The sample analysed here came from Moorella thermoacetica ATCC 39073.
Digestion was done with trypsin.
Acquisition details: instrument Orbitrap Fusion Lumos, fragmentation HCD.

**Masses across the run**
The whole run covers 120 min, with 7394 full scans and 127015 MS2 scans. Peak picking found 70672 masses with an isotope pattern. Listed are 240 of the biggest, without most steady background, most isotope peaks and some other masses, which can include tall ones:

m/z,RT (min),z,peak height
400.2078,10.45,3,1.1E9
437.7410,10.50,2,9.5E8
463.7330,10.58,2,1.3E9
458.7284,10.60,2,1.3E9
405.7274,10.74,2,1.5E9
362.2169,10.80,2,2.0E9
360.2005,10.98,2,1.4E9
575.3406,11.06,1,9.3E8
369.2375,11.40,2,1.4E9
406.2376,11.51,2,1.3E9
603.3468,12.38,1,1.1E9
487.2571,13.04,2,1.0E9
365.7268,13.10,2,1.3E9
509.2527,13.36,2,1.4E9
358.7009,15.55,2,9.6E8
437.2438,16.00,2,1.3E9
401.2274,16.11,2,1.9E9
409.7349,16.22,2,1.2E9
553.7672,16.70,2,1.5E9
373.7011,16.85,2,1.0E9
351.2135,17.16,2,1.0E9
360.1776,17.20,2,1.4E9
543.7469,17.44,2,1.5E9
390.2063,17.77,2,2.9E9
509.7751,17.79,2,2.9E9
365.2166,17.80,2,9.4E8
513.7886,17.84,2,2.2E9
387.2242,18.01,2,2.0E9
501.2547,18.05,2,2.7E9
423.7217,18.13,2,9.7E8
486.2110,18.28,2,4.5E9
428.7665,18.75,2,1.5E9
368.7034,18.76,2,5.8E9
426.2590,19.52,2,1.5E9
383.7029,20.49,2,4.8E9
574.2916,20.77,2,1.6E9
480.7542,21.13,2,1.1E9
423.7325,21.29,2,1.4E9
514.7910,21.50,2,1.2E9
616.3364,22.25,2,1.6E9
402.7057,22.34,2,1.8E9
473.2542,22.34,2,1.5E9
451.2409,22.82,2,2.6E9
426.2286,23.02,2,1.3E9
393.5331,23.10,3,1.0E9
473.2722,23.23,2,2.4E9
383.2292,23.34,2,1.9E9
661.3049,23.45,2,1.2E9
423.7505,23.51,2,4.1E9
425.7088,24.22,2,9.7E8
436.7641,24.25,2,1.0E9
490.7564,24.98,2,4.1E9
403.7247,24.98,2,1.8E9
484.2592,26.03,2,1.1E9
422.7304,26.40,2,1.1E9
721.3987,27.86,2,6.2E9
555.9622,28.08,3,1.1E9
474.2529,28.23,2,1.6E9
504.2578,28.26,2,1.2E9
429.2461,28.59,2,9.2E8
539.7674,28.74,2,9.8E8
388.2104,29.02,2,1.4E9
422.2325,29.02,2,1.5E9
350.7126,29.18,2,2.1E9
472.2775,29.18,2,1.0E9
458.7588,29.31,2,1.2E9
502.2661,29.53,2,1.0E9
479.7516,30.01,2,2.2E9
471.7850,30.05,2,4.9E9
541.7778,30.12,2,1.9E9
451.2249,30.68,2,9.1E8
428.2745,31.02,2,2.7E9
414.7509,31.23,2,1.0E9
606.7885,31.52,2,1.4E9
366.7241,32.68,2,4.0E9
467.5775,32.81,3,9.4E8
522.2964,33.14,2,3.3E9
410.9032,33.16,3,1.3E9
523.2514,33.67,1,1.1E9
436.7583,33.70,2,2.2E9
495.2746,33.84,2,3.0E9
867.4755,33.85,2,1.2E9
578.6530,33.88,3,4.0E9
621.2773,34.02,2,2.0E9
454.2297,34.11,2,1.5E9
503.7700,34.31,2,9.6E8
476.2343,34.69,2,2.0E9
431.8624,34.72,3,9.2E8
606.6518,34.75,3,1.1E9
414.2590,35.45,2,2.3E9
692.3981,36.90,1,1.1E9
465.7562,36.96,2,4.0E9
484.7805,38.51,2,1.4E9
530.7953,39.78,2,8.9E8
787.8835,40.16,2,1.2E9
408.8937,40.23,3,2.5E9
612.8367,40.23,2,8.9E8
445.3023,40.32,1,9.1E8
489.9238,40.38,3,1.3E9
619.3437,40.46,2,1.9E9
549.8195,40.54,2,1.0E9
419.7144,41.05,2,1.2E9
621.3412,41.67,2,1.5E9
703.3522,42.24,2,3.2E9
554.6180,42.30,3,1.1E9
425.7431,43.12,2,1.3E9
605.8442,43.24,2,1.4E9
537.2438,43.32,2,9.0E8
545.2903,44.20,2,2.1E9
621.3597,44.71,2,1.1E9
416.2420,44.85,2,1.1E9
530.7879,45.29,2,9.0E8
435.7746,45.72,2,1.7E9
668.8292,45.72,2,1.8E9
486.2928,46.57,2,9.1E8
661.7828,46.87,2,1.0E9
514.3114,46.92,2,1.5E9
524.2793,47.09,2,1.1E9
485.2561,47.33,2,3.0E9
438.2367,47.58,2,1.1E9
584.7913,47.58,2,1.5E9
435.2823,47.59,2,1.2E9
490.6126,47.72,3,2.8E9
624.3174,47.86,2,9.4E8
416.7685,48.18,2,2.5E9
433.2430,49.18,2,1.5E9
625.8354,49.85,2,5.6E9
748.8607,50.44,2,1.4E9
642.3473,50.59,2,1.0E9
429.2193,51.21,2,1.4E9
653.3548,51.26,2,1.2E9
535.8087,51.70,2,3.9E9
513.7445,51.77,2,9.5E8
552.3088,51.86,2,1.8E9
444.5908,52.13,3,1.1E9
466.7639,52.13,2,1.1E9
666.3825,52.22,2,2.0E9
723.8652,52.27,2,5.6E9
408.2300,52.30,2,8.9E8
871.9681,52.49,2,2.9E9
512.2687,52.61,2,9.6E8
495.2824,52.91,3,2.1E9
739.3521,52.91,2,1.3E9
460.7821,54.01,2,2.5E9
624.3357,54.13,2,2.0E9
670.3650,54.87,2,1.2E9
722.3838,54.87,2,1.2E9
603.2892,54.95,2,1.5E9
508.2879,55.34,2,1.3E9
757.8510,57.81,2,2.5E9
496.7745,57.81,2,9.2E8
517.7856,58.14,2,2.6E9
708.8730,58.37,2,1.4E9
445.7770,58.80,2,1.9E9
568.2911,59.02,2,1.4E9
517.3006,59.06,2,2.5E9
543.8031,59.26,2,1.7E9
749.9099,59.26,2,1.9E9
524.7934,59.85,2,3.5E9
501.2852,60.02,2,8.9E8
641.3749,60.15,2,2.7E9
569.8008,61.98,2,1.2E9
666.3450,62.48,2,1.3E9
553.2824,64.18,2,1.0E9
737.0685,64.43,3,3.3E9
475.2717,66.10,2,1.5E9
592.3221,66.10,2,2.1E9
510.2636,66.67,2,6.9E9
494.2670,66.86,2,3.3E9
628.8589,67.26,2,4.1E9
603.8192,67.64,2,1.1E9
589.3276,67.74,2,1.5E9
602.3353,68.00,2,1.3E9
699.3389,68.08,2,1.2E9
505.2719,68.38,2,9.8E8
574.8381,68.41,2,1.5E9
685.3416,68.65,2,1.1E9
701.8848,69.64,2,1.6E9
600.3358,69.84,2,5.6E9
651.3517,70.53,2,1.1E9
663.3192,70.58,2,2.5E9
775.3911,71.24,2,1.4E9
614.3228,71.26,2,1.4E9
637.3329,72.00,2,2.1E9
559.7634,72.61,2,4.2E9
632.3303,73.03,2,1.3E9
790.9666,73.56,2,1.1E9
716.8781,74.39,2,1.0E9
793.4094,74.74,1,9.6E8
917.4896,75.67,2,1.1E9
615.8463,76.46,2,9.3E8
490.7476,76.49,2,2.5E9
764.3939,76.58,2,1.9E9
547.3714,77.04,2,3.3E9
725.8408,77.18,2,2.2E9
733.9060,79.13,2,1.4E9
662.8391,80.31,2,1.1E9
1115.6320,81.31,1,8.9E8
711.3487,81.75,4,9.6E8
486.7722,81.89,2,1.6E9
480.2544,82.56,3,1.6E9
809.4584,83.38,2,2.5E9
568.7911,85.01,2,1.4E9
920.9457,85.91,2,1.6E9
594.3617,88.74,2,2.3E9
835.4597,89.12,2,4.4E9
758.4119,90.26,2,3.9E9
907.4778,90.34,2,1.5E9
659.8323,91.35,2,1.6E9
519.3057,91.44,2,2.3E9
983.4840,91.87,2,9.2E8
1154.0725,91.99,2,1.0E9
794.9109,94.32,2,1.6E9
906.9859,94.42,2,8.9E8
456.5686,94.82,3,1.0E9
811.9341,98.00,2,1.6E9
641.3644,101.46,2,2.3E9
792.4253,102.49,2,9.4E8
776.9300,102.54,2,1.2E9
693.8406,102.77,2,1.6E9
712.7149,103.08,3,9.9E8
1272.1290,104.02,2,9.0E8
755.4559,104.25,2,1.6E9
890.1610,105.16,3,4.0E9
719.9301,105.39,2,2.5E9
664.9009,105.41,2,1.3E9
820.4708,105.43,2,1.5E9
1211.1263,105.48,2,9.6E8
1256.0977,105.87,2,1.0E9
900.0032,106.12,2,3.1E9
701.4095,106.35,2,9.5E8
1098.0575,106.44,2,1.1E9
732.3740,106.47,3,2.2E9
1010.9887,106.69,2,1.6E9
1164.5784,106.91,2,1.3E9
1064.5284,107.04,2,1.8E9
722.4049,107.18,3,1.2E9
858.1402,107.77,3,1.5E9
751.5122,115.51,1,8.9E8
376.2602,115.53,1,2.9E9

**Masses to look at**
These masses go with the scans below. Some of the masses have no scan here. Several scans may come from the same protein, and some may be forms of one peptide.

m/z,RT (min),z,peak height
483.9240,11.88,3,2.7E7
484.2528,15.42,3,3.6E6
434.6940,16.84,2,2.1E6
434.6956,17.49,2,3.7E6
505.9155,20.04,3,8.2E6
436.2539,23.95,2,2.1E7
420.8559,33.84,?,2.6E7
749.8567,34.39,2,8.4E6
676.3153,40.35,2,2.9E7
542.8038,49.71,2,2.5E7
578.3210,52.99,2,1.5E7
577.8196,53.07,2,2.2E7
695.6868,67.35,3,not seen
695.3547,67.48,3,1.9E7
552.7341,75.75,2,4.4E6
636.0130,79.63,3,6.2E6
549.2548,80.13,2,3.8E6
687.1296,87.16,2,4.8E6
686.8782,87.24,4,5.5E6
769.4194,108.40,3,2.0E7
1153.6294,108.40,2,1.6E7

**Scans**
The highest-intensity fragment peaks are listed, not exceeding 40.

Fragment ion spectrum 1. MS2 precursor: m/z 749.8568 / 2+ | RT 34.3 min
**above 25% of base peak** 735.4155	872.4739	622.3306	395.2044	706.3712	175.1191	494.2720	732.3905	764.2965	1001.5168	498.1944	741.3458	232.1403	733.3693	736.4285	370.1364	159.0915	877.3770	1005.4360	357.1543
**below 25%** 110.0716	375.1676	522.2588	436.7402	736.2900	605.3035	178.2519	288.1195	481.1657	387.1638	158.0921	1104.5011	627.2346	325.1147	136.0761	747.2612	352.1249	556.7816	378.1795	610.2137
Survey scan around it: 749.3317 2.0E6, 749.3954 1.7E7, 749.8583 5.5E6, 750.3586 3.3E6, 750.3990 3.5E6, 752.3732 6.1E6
Fragment annotation: y1 175.1191, y2 232.1403, y3 395.2044, y4 494.2720, y5 622.3306, y6 735.4155, y7 872.4739, y7(2+) 436.7402, y8 1001.5168, b4 370.1364, b5 498.1944, b6 627.2346, b7 764.2965, b8 877.3770, b9 1005.4360, b10 1104.5011, y1-17 158.0921, y3-17 378.1795, y5-17 605.3035, y9-17(2+) 556.7816, b4-18 352.1249, b5-17 481.1657, b6-17 610.2137, precursor-17(2+) 741.3458, internal GSNQ 387.1638, imm. H 110.0716, imm. Y 136.0761
Peptide: [Gln->pyro-Glu]-QGSNQEHLQVYGR [99%]
Protein: Formamidopyrimidine-DNA glycosylase (mutM, Q2RHE9)

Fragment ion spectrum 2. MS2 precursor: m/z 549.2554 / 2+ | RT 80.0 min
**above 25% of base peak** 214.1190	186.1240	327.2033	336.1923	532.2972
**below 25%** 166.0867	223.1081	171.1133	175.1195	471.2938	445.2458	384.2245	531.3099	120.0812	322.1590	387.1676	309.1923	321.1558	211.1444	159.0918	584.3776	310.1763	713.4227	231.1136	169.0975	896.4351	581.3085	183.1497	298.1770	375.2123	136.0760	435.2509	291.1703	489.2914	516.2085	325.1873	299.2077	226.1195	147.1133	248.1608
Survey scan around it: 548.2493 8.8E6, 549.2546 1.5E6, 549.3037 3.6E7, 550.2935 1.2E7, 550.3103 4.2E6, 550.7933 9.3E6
Fragment annotation: y1 147.1133, y2 248.1608, y4 581.3085, y6 896.4351, imm. F 120.0812, imm. W 159.0918
Peptide: SNWEWFTK [90%]
Protein: Uncharacterized protein (Maut_02004, A0A1D7XC34, Neomoorella thermoacetica)

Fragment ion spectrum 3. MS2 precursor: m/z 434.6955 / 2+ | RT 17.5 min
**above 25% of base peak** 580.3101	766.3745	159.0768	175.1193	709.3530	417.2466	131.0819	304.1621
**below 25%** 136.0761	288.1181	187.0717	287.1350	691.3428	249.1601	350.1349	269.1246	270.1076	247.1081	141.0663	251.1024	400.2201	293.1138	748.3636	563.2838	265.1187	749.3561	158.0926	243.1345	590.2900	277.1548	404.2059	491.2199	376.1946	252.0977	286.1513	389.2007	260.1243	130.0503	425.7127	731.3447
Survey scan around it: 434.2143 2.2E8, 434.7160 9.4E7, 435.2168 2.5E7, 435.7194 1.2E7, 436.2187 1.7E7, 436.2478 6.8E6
Fragment annotation: y1 175.1193, y4 376.1946, y5 491.2199, y6 590.2900, y1-17 158.0926, y6-17(2+) 287.1350, a2 251.1024, imm. Y 136.0761
Peptide: DYVDGSGR [98%]
Protein: Formamidopyrimidine-DNA glycosylase (mutM, Q2RHE9)
Further peaks fit a co-eluting peptide: TGEYIER, 2+, precursor 434.22. Ions: b2 159.0768, b3 288.1181, y2 304.1621, y3 417.2466, y4 580.3101, y5 709.3530, y6 766.3745

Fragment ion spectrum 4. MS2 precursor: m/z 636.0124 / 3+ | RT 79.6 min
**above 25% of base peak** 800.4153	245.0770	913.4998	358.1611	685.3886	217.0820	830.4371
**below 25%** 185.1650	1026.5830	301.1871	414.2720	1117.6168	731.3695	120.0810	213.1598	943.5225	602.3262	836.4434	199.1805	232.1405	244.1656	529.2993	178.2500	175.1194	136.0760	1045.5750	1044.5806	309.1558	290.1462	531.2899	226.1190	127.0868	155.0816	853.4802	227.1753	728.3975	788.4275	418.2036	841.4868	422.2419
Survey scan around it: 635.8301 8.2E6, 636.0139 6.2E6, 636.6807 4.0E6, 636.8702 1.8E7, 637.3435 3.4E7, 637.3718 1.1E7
Fragment annotation: y5 602.3262, y7 836.4434, y10 1117.6168, b2 213.1598, a2 185.1650, imm. F 120.0810
Peptide: LVFTEGAAPLAPHTHVVF [60%]
Protein: Formamidopyrimidine-DNA glycosylase (mutM, Q2RHE9), if the peptide is right

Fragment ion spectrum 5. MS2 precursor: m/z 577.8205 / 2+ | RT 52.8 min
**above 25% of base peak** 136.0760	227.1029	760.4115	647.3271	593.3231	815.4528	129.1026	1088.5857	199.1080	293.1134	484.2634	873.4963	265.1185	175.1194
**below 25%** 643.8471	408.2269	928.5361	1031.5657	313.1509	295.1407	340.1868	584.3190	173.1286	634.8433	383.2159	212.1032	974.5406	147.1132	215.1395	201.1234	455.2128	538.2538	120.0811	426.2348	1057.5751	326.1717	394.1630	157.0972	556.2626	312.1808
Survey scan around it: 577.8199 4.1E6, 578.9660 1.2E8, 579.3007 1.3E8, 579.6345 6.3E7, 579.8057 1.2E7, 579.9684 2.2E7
Fragment annotation: y1 147.1132, y7 815.4528, y7(2+) 408.2269, y8 928.5361, y9 1057.5751, b2 227.1029, b3 340.1868, y1-18 129.1026, a2 199.1080, internal PEV 326.1717, internal PEVE 455.2128, internal PEVET 556.2626
Peptide: PELPEVETIK [90%]
Protein: Formamidopyrimidine-DNA glycosylase (mutM, Q2RHE9)

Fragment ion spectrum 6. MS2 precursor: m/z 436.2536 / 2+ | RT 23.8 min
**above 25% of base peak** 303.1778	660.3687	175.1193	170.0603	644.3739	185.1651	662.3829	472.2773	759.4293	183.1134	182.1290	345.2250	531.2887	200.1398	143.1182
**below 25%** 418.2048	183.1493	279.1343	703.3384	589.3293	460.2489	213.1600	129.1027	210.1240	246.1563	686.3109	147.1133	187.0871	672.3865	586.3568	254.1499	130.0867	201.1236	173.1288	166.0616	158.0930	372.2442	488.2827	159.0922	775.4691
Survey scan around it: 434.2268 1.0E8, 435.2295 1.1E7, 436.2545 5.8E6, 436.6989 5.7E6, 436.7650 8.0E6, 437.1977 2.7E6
Fragment annotation: y1 175.1193, y2 303.1778, y3 418.2048, y4 531.2887, y5 644.3739, y1-17 158.0930, b2-18 210.1240, a2 200.1398
Peptide: QVLLDQR [90%]
Protein: Formamidopyrimidine-DNA glycosylase (mutM, Q2RHE9)

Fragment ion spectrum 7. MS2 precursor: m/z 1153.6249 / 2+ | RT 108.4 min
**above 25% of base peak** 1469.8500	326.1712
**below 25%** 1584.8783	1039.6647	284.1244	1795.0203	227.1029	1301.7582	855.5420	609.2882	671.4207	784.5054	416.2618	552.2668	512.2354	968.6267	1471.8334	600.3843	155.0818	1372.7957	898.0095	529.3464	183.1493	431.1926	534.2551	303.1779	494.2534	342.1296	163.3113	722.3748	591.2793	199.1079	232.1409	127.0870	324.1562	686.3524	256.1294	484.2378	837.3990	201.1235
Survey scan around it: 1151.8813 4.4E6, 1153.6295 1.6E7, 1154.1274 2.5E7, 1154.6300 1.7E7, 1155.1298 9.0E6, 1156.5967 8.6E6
Fragment annotation: y2 232.1409, y3 303.1779, y4 416.2618, y5 529.3464, y6 600.3843, y7 671.4207, y8 784.5054, y9 855.5420, y10 968.6267, y11 1039.6647, y13 1301.7582, y14 1372.7957, y15 1469.8500, y16 1584.8783, y18 1795.0203, y18(2+) 898.0095, b5 512.2354, b6 609.2882, b7 722.3748, b8 837.3990, b6-18 591.2793, a2 201.1235, a5 484.2378, internal GP-28 127.0870, internal GP 155.0818, internal PE-28 199.1079, internal PE 227.1029, internal GPE 284.1244, internal PEP 324.1562, internal PLD 326.1712, internal DPAF 431.1926, internal PEPLD 552.2668
Peptide: DLGPEPLDPAFDALALAAILAGR [99%]
Protein: Formamidopyrimidine-DNA glycosylase (mutM, Q2RHE9)

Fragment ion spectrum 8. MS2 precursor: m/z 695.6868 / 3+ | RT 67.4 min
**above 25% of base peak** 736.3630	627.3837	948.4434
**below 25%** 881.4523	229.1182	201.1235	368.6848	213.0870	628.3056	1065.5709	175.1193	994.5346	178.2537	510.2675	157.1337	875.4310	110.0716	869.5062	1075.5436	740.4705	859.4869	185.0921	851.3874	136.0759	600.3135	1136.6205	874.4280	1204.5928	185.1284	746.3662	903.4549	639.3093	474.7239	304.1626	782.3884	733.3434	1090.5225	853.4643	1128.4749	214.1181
Fragment annotation: y1 175.1193, y4 510.2675, y5 639.3093, y6 736.3630, y6(2+) 368.6848, y7 851.3874, y8 948.4434, y8(2+) 474.7239, y10 1090.5225, b2 229.1182, b5 628.3056, b7 782.3884, b8 881.4523, b9 994.5346, b10 1065.5709, b11 1136.6205, a2 201.1235, a5 600.3135, internal IA-28 157.1337, internal PD-28 185.0921, internal IA 185.1284, internal PD 213.0870, imm. H 110.0716, imm. Y 136.0759
Peptide: VEVYHPGVIAAPDPETFSR selected as M+1 [99%]
Protein: Formamidopyrimidine-DNA glycosylase (mutM, Q2RHE9)

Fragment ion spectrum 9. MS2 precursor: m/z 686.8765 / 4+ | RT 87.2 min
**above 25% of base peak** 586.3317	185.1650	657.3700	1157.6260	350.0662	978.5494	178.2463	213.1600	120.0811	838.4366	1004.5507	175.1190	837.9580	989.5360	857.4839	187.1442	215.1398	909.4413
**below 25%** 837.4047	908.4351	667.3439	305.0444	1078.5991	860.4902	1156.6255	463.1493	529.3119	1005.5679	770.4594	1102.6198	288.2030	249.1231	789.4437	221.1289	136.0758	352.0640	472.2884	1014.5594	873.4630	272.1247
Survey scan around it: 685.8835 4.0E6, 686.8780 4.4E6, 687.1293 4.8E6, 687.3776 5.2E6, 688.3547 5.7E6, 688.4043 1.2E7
Fragment annotation: y1 175.1190, y2 288.2030, y4 472.2884, y5 529.3119, y6 586.3317, y7 657.3700, y8 770.4594, y9 857.4839, y10 1004.5507, y16(2+) 837.9580, y19(2+) 978.5494, b2 213.1600, a2 185.1650, internal FT-28 221.1289, internal FT 249.1231, imm. F 120.0811
Peptide: LVFTEGAAPLAPHTHVVFSLAGGPSLR [99%]
Protein: Formamidopyrimidine-DNA glycosylase (mutM, Q2RHE9)
Further peaks fit a co-eluting peptide: AAELEADVILMAK, 2+, precursor 687.37. Ions: b3 272.1247, y8 860.4902, y9 989.5360, y10 1102.6198

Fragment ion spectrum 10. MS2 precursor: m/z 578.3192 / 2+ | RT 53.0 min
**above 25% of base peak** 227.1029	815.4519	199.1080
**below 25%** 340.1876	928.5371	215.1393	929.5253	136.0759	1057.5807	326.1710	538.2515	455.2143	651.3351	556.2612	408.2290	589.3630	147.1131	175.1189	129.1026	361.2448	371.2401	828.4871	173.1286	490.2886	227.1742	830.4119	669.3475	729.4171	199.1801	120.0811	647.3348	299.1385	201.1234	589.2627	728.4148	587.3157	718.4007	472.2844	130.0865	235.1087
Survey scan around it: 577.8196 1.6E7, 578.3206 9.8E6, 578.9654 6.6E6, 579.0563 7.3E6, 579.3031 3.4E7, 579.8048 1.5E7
Fragment annotation: y1 147.1131, y3 361.2448, y4 490.2886, y5 589.3630, y6 718.4007, y7 815.4519, y7(2+) 408.2290, y8 928.5371, y9 1057.5807, b2 227.1029, b3 340.1876, y1-18 129.1026, y1-17 130.0865, b6-18 647.3348, a2 199.1080, internal TI 215.1393, internal PEV 326.1710, internal PEVE 455.2143, internal PEVET 556.2612, internal PEVETI 669.3475
Peptide: PELPEVETIK selected as M+1 [99%]
Protein: Formamidopyrimidine-DNA glycosylase (mutM, Q2RHE9)

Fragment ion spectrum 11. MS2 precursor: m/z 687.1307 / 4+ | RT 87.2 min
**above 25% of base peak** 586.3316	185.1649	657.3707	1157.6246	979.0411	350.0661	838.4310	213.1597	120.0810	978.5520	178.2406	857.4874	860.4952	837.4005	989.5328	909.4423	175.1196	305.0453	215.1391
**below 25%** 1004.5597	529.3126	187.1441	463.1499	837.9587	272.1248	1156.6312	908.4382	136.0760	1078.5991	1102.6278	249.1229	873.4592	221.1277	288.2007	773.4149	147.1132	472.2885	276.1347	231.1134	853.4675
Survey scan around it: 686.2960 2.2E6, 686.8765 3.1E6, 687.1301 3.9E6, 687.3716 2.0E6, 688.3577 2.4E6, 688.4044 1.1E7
Fragment annotation: y1 175.1196, y2 288.2007, y4 472.2885, y5 529.3126, y6 586.3316, y7 657.3707, y9 857.4874, y10 1004.5597, y16(2+) 837.9587, y19(2+) 978.5520, b2 213.1597, a2 185.1649, internal FT-28 221.1277, internal FT-18 231.1134, internal FT 249.1229, imm. F 120.0810
Peptide: LVFTEGAAPLAPHTHVVFSLAGGPSLR selected as M+1 [90%]
Protein: Formamidopyrimidine-DNA glycosylase (mutM, Q2RHE9)

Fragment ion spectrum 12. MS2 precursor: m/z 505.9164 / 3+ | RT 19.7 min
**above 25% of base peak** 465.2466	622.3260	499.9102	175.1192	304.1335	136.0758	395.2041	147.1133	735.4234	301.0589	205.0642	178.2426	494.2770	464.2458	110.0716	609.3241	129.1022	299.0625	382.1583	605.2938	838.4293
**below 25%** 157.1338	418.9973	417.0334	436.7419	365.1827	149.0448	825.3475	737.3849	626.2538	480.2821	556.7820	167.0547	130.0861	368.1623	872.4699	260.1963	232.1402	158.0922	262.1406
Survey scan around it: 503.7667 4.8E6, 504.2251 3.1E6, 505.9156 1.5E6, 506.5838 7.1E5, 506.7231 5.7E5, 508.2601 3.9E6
Against scan 1, the neutral mass is about 17.03 Da heavier. Shared peaks include that scan's y1, y2, y3, y4, y5, y6, y7 and y7(2+).
Fragment annotation: y1 175.1192, y2 232.1402, y3 395.2041, y4 494.2770, y5 622.3260, y6 735.4234, y7 872.4699, y7(2+) 436.7419, y5-17 605.2938, y9-17(2+) 556.7820, b6-18 626.2538, b7-18(2+) 382.1583, a2 158.0922, precursor-18(3+) 499.9102, imm. H 110.0716, imm. Y 136.0758
Peptide: QGSNQEHLQVYGR [99%]
Protein: Formamidopyrimidine-DNA glycosylase (mutM, Q2RHE9)

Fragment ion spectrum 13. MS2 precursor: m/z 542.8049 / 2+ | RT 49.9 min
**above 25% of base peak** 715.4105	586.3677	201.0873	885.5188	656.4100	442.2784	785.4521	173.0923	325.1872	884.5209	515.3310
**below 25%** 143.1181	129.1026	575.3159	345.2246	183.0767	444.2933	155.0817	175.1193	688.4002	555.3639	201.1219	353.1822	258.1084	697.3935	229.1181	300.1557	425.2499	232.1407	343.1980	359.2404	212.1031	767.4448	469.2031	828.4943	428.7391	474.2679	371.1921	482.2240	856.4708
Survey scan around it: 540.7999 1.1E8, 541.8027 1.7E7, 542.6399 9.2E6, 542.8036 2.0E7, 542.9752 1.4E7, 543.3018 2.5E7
Fragment annotation: y1 175.1193, y3 345.2246, y4 442.2784, y5 555.3639, y6 656.4100, y7 785.4521, y8 884.5209, b2 201.0873, b3 300.1557, y4-17 425.2499, y7-18 767.4448, b2-18 183.0767, a2 173.0923, internal PG 155.0817, internal EV-28 201.1219, internal EV 229.1181
Peptide: AEVETLPGLR [99%]
Protein: Formamidopyrimidine-DNA glycosylase (mutM, Q2RHE9)
Further peaks fit a co-eluting peptide: EAGIEAAVIGR, 2+, precursor 543.30. Ions: y2 232.1407, b3 258.1084, b4 371.1921, y4 444.2933, y5 515.3310, y6 586.3677, y7 715.4105, y8 828.4943, y9 885.5188

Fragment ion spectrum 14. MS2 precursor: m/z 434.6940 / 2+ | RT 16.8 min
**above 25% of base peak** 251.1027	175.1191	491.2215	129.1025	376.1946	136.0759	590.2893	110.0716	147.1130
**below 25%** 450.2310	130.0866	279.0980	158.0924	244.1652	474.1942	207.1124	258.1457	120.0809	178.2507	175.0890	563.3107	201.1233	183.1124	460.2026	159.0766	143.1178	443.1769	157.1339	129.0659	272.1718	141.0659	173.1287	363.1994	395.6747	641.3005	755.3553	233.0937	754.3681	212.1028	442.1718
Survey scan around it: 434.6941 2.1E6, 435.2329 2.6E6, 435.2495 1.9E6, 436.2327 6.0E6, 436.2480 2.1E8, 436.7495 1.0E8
The same precursor as scan 3. The peaks in common include scan 3's y1, y4, y5 and y6.
Fragment annotation: y1 175.1191, y4 376.1946, y5 491.2215, y6 590.2893, b2 279.0980, y1-17 158.0924, y5-17 474.1942, a2 251.1027, imm. Y 136.0759
Peptide: DYVDGSGR [98%]
Protein: Formamidopyrimidine-DNA glycosylase (mutM, Q2RHE9)

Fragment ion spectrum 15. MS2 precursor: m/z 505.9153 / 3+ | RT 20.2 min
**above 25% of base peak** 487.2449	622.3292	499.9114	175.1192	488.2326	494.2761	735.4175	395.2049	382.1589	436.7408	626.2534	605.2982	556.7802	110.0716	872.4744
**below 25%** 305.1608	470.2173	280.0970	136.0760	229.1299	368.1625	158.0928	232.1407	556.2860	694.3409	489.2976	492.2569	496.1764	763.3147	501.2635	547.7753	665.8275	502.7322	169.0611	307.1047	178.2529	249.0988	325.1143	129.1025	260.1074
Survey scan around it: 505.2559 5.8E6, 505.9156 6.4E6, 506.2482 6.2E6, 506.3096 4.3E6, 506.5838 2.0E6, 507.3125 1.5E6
Same precursor as scan 12 and at about the same time. Shared peaks include that scan's y1, y2, y3, y4, y5, y6, y7 and y7(2+).
Fragment annotation: y1 175.1192, y2 232.1407, y3 395.2049, y4 494.2761, y5 622.3292, y6 735.4175, y7 872.4744, y7(2+) 436.7408, y8(2+) 501.2635, y11(2+) 665.8275, y12(2+) 694.3409, y5-17 605.2982, y8-18(2+) 492.2569, y9-18(2+) 556.2860, y9-17(2+) 556.7802, b2-17 169.0611, b6-18 626.2534, b7-18 763.3147, b7-18(2+) 382.1589, b9-18(2+) 502.7322, a2 158.0928, precursor-18(3+) 499.9114, imm. H 110.0716, imm. Y 136.0760
Peptide: QGSNQEHLQVYGR [99%]
Protein: Formamidopyrimidine-DNA glycosylase (mutM, Q2RHE9)

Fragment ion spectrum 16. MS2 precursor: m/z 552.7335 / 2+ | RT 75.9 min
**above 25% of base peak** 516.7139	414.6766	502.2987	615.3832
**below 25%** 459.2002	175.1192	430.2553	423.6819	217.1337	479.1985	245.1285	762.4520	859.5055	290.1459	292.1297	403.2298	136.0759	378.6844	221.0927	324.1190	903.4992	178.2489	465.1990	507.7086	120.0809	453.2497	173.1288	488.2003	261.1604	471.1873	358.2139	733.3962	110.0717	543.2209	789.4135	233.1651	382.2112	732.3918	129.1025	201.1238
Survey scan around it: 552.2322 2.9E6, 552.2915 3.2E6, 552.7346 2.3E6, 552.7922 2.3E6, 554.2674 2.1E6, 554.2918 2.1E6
Fragment annotation: nothing assigned
Peptide: unidentified
Some peaks fit a peptide that may have been co-isolated: EDPFIVLDR, 2+, precursor 552.29. Ions: y1 175.1192, y2 290.1459, y3 403.2298, y4 502.2987, y5 615.3832, y6 762.4520, y7 859.5055

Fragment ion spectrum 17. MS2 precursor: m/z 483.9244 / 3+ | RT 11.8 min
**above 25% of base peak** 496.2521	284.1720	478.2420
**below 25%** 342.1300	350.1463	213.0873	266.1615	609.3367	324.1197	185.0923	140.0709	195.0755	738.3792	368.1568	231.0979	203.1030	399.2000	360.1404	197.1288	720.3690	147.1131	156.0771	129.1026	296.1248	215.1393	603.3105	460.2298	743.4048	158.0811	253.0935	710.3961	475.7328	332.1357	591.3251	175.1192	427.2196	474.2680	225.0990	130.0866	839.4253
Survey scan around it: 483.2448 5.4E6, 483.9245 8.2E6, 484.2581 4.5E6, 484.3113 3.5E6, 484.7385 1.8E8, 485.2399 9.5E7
Fragment annotation: y1 175.1192, y4 474.2680, y5 603.3105, b7 710.3961, y8-17(2+) 475.7328, precursor-17(3+) 478.2420
Peptide: RPAASLNHEEVAR [90%]
Protein: Formamidopyrimidine-DNA glycosylase (mutM, Q2RHE9)
Further peaks fit a co-eluting peptide: ETEIPDHK, 2+, precursor 484.74. Ions: y1 147.1131, b2 231.0979, y2 284.1720, b3 360.1404, y3 399.2000, y4 496.2521, y5 609.3367, y6 738.3792, y7 839.4253

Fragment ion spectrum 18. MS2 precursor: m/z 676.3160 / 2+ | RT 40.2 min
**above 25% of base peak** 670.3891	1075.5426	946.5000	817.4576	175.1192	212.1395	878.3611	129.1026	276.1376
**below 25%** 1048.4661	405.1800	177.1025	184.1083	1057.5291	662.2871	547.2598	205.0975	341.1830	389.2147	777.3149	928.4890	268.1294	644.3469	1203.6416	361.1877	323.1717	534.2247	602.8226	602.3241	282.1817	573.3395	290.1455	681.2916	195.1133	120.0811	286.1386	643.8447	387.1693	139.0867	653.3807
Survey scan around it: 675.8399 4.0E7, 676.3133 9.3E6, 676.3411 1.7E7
Fragment annotation: nothing assigned
Peptide: none found

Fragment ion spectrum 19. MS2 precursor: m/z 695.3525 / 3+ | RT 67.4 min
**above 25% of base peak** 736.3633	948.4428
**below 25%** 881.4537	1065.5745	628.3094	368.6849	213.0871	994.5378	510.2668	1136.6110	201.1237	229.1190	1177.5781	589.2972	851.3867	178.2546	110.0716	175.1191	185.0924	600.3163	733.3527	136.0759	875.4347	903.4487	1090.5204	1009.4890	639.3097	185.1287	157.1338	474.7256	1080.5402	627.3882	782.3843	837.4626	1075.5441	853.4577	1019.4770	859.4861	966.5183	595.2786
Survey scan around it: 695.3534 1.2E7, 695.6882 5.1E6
Fragment annotation: y1 175.1191, y4 510.2668, y5 639.3097, y6 736.3633, y6(2+) 368.6849, y7 851.3867, y8 948.4428, y8(2+) 474.7256, y9 1019.4770, y10 1090.5204, b2 229.1190, b5 628.3094, b7 782.3843, b8 881.4537, b9 994.5378, b10 1065.5745, b11 1136.6110, a2 201.1237, a5 600.3163, a8 853.4577, internal IA-28 157.1338, internal PD-28 185.0924, internal IA 185.1287, internal PD 213.0871, imm. H 110.0716, imm. Y 136.0759
Peptide: VEVYHPGVIAAPDPETFSR [99%]
Protein: Formamidopyrimidine-DNA glycosylase (mutM, Q2RHE9)

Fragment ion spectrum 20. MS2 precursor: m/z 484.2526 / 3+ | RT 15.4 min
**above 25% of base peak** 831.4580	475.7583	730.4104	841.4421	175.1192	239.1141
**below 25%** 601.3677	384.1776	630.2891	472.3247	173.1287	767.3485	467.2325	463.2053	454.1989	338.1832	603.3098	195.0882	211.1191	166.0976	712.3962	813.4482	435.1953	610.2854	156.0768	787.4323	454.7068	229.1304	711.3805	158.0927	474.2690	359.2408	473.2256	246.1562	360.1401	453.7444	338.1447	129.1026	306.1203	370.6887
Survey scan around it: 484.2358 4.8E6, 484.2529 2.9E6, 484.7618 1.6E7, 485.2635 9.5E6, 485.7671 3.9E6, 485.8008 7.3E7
Against scan 17, this peptide measures about 0.98 Da heavier. Recurring here: that scan's y1, y4 and y5. Shifted by that mass: that scan's b7 to 711.3805.
Fragment annotation: y1 175.1192, y2 246.1562, y4 474.2690, y5 603.3098, y6(2+) 370.6887, b7 711.3805, y1-17 158.0927, y2-17 229.1304
Peptide: RPAASLN[Deamidated]HEEVAR [80%]
Protein: Formamidopyrimidine-DNA glycosylase (mutM, Q2RHE9), if the peptide is right

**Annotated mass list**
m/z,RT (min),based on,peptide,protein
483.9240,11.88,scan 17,RPAASLNHEEVAR,mutM
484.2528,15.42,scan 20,RPAASLN[Deamidated]HEEVAR (uncertain),"mutM, if the peptide is right"
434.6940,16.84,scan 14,DYVDGSGR,mutM
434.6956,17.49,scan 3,DYVDGSGR,mutM
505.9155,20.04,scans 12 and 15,QGSNQEHLQVYGR,mutM
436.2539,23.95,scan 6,QVLLDQR,mutM
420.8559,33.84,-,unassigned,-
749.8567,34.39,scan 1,[Gln->pyro-Glu]-QGSNQEHLQVYGR,mutM
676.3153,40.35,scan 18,unassigned,-
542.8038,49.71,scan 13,AEVETLPGLR,mutM
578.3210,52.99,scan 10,PELPEVETIK selected as M+1,mutM
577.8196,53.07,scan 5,PELPEVETIK,mutM
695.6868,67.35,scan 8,VEVYHPGVIAAPDPETFSR selected as M+1,mutM
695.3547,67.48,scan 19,VEVYHPGVIAAPDPETFSR,mutM
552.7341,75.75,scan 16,unassigned,-
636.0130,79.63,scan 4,LVFTEGAAPLAPHTHVVF (uncertain),"mutM, if the peptide is right"
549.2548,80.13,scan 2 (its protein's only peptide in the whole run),SNWEWFTK,Uncharacterized protein (A0A1D7XC34) (rests on one peptide)
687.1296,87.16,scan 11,LVFTEGAAPLAPHTHVVFSLAGGPSLR selected as M+1,mutM
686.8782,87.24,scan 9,LVFTEGAAPLAPHTHVVFSLAGGPSLR,mutM
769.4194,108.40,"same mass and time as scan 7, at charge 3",DLGPEPLDPAFDALALAAILAGR,mutM
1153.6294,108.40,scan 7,DLGPEPLDPAFDALALAAILAGR,mutM

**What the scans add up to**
- Scans 1, 3, 5, 6, 7, 8, 9, 10, 11, 12, 13, 14, 15, 17 and 19: 9 peptides of Formamidopyrimidine-DNA glycosylase (mutM, Q2RHE9). These scans cover residues 2-11, 26-44, 81-107, 123-155, 161-167, 190-202 and 224-244 of its 274 residues. Scans 4 and 20 may belong here too.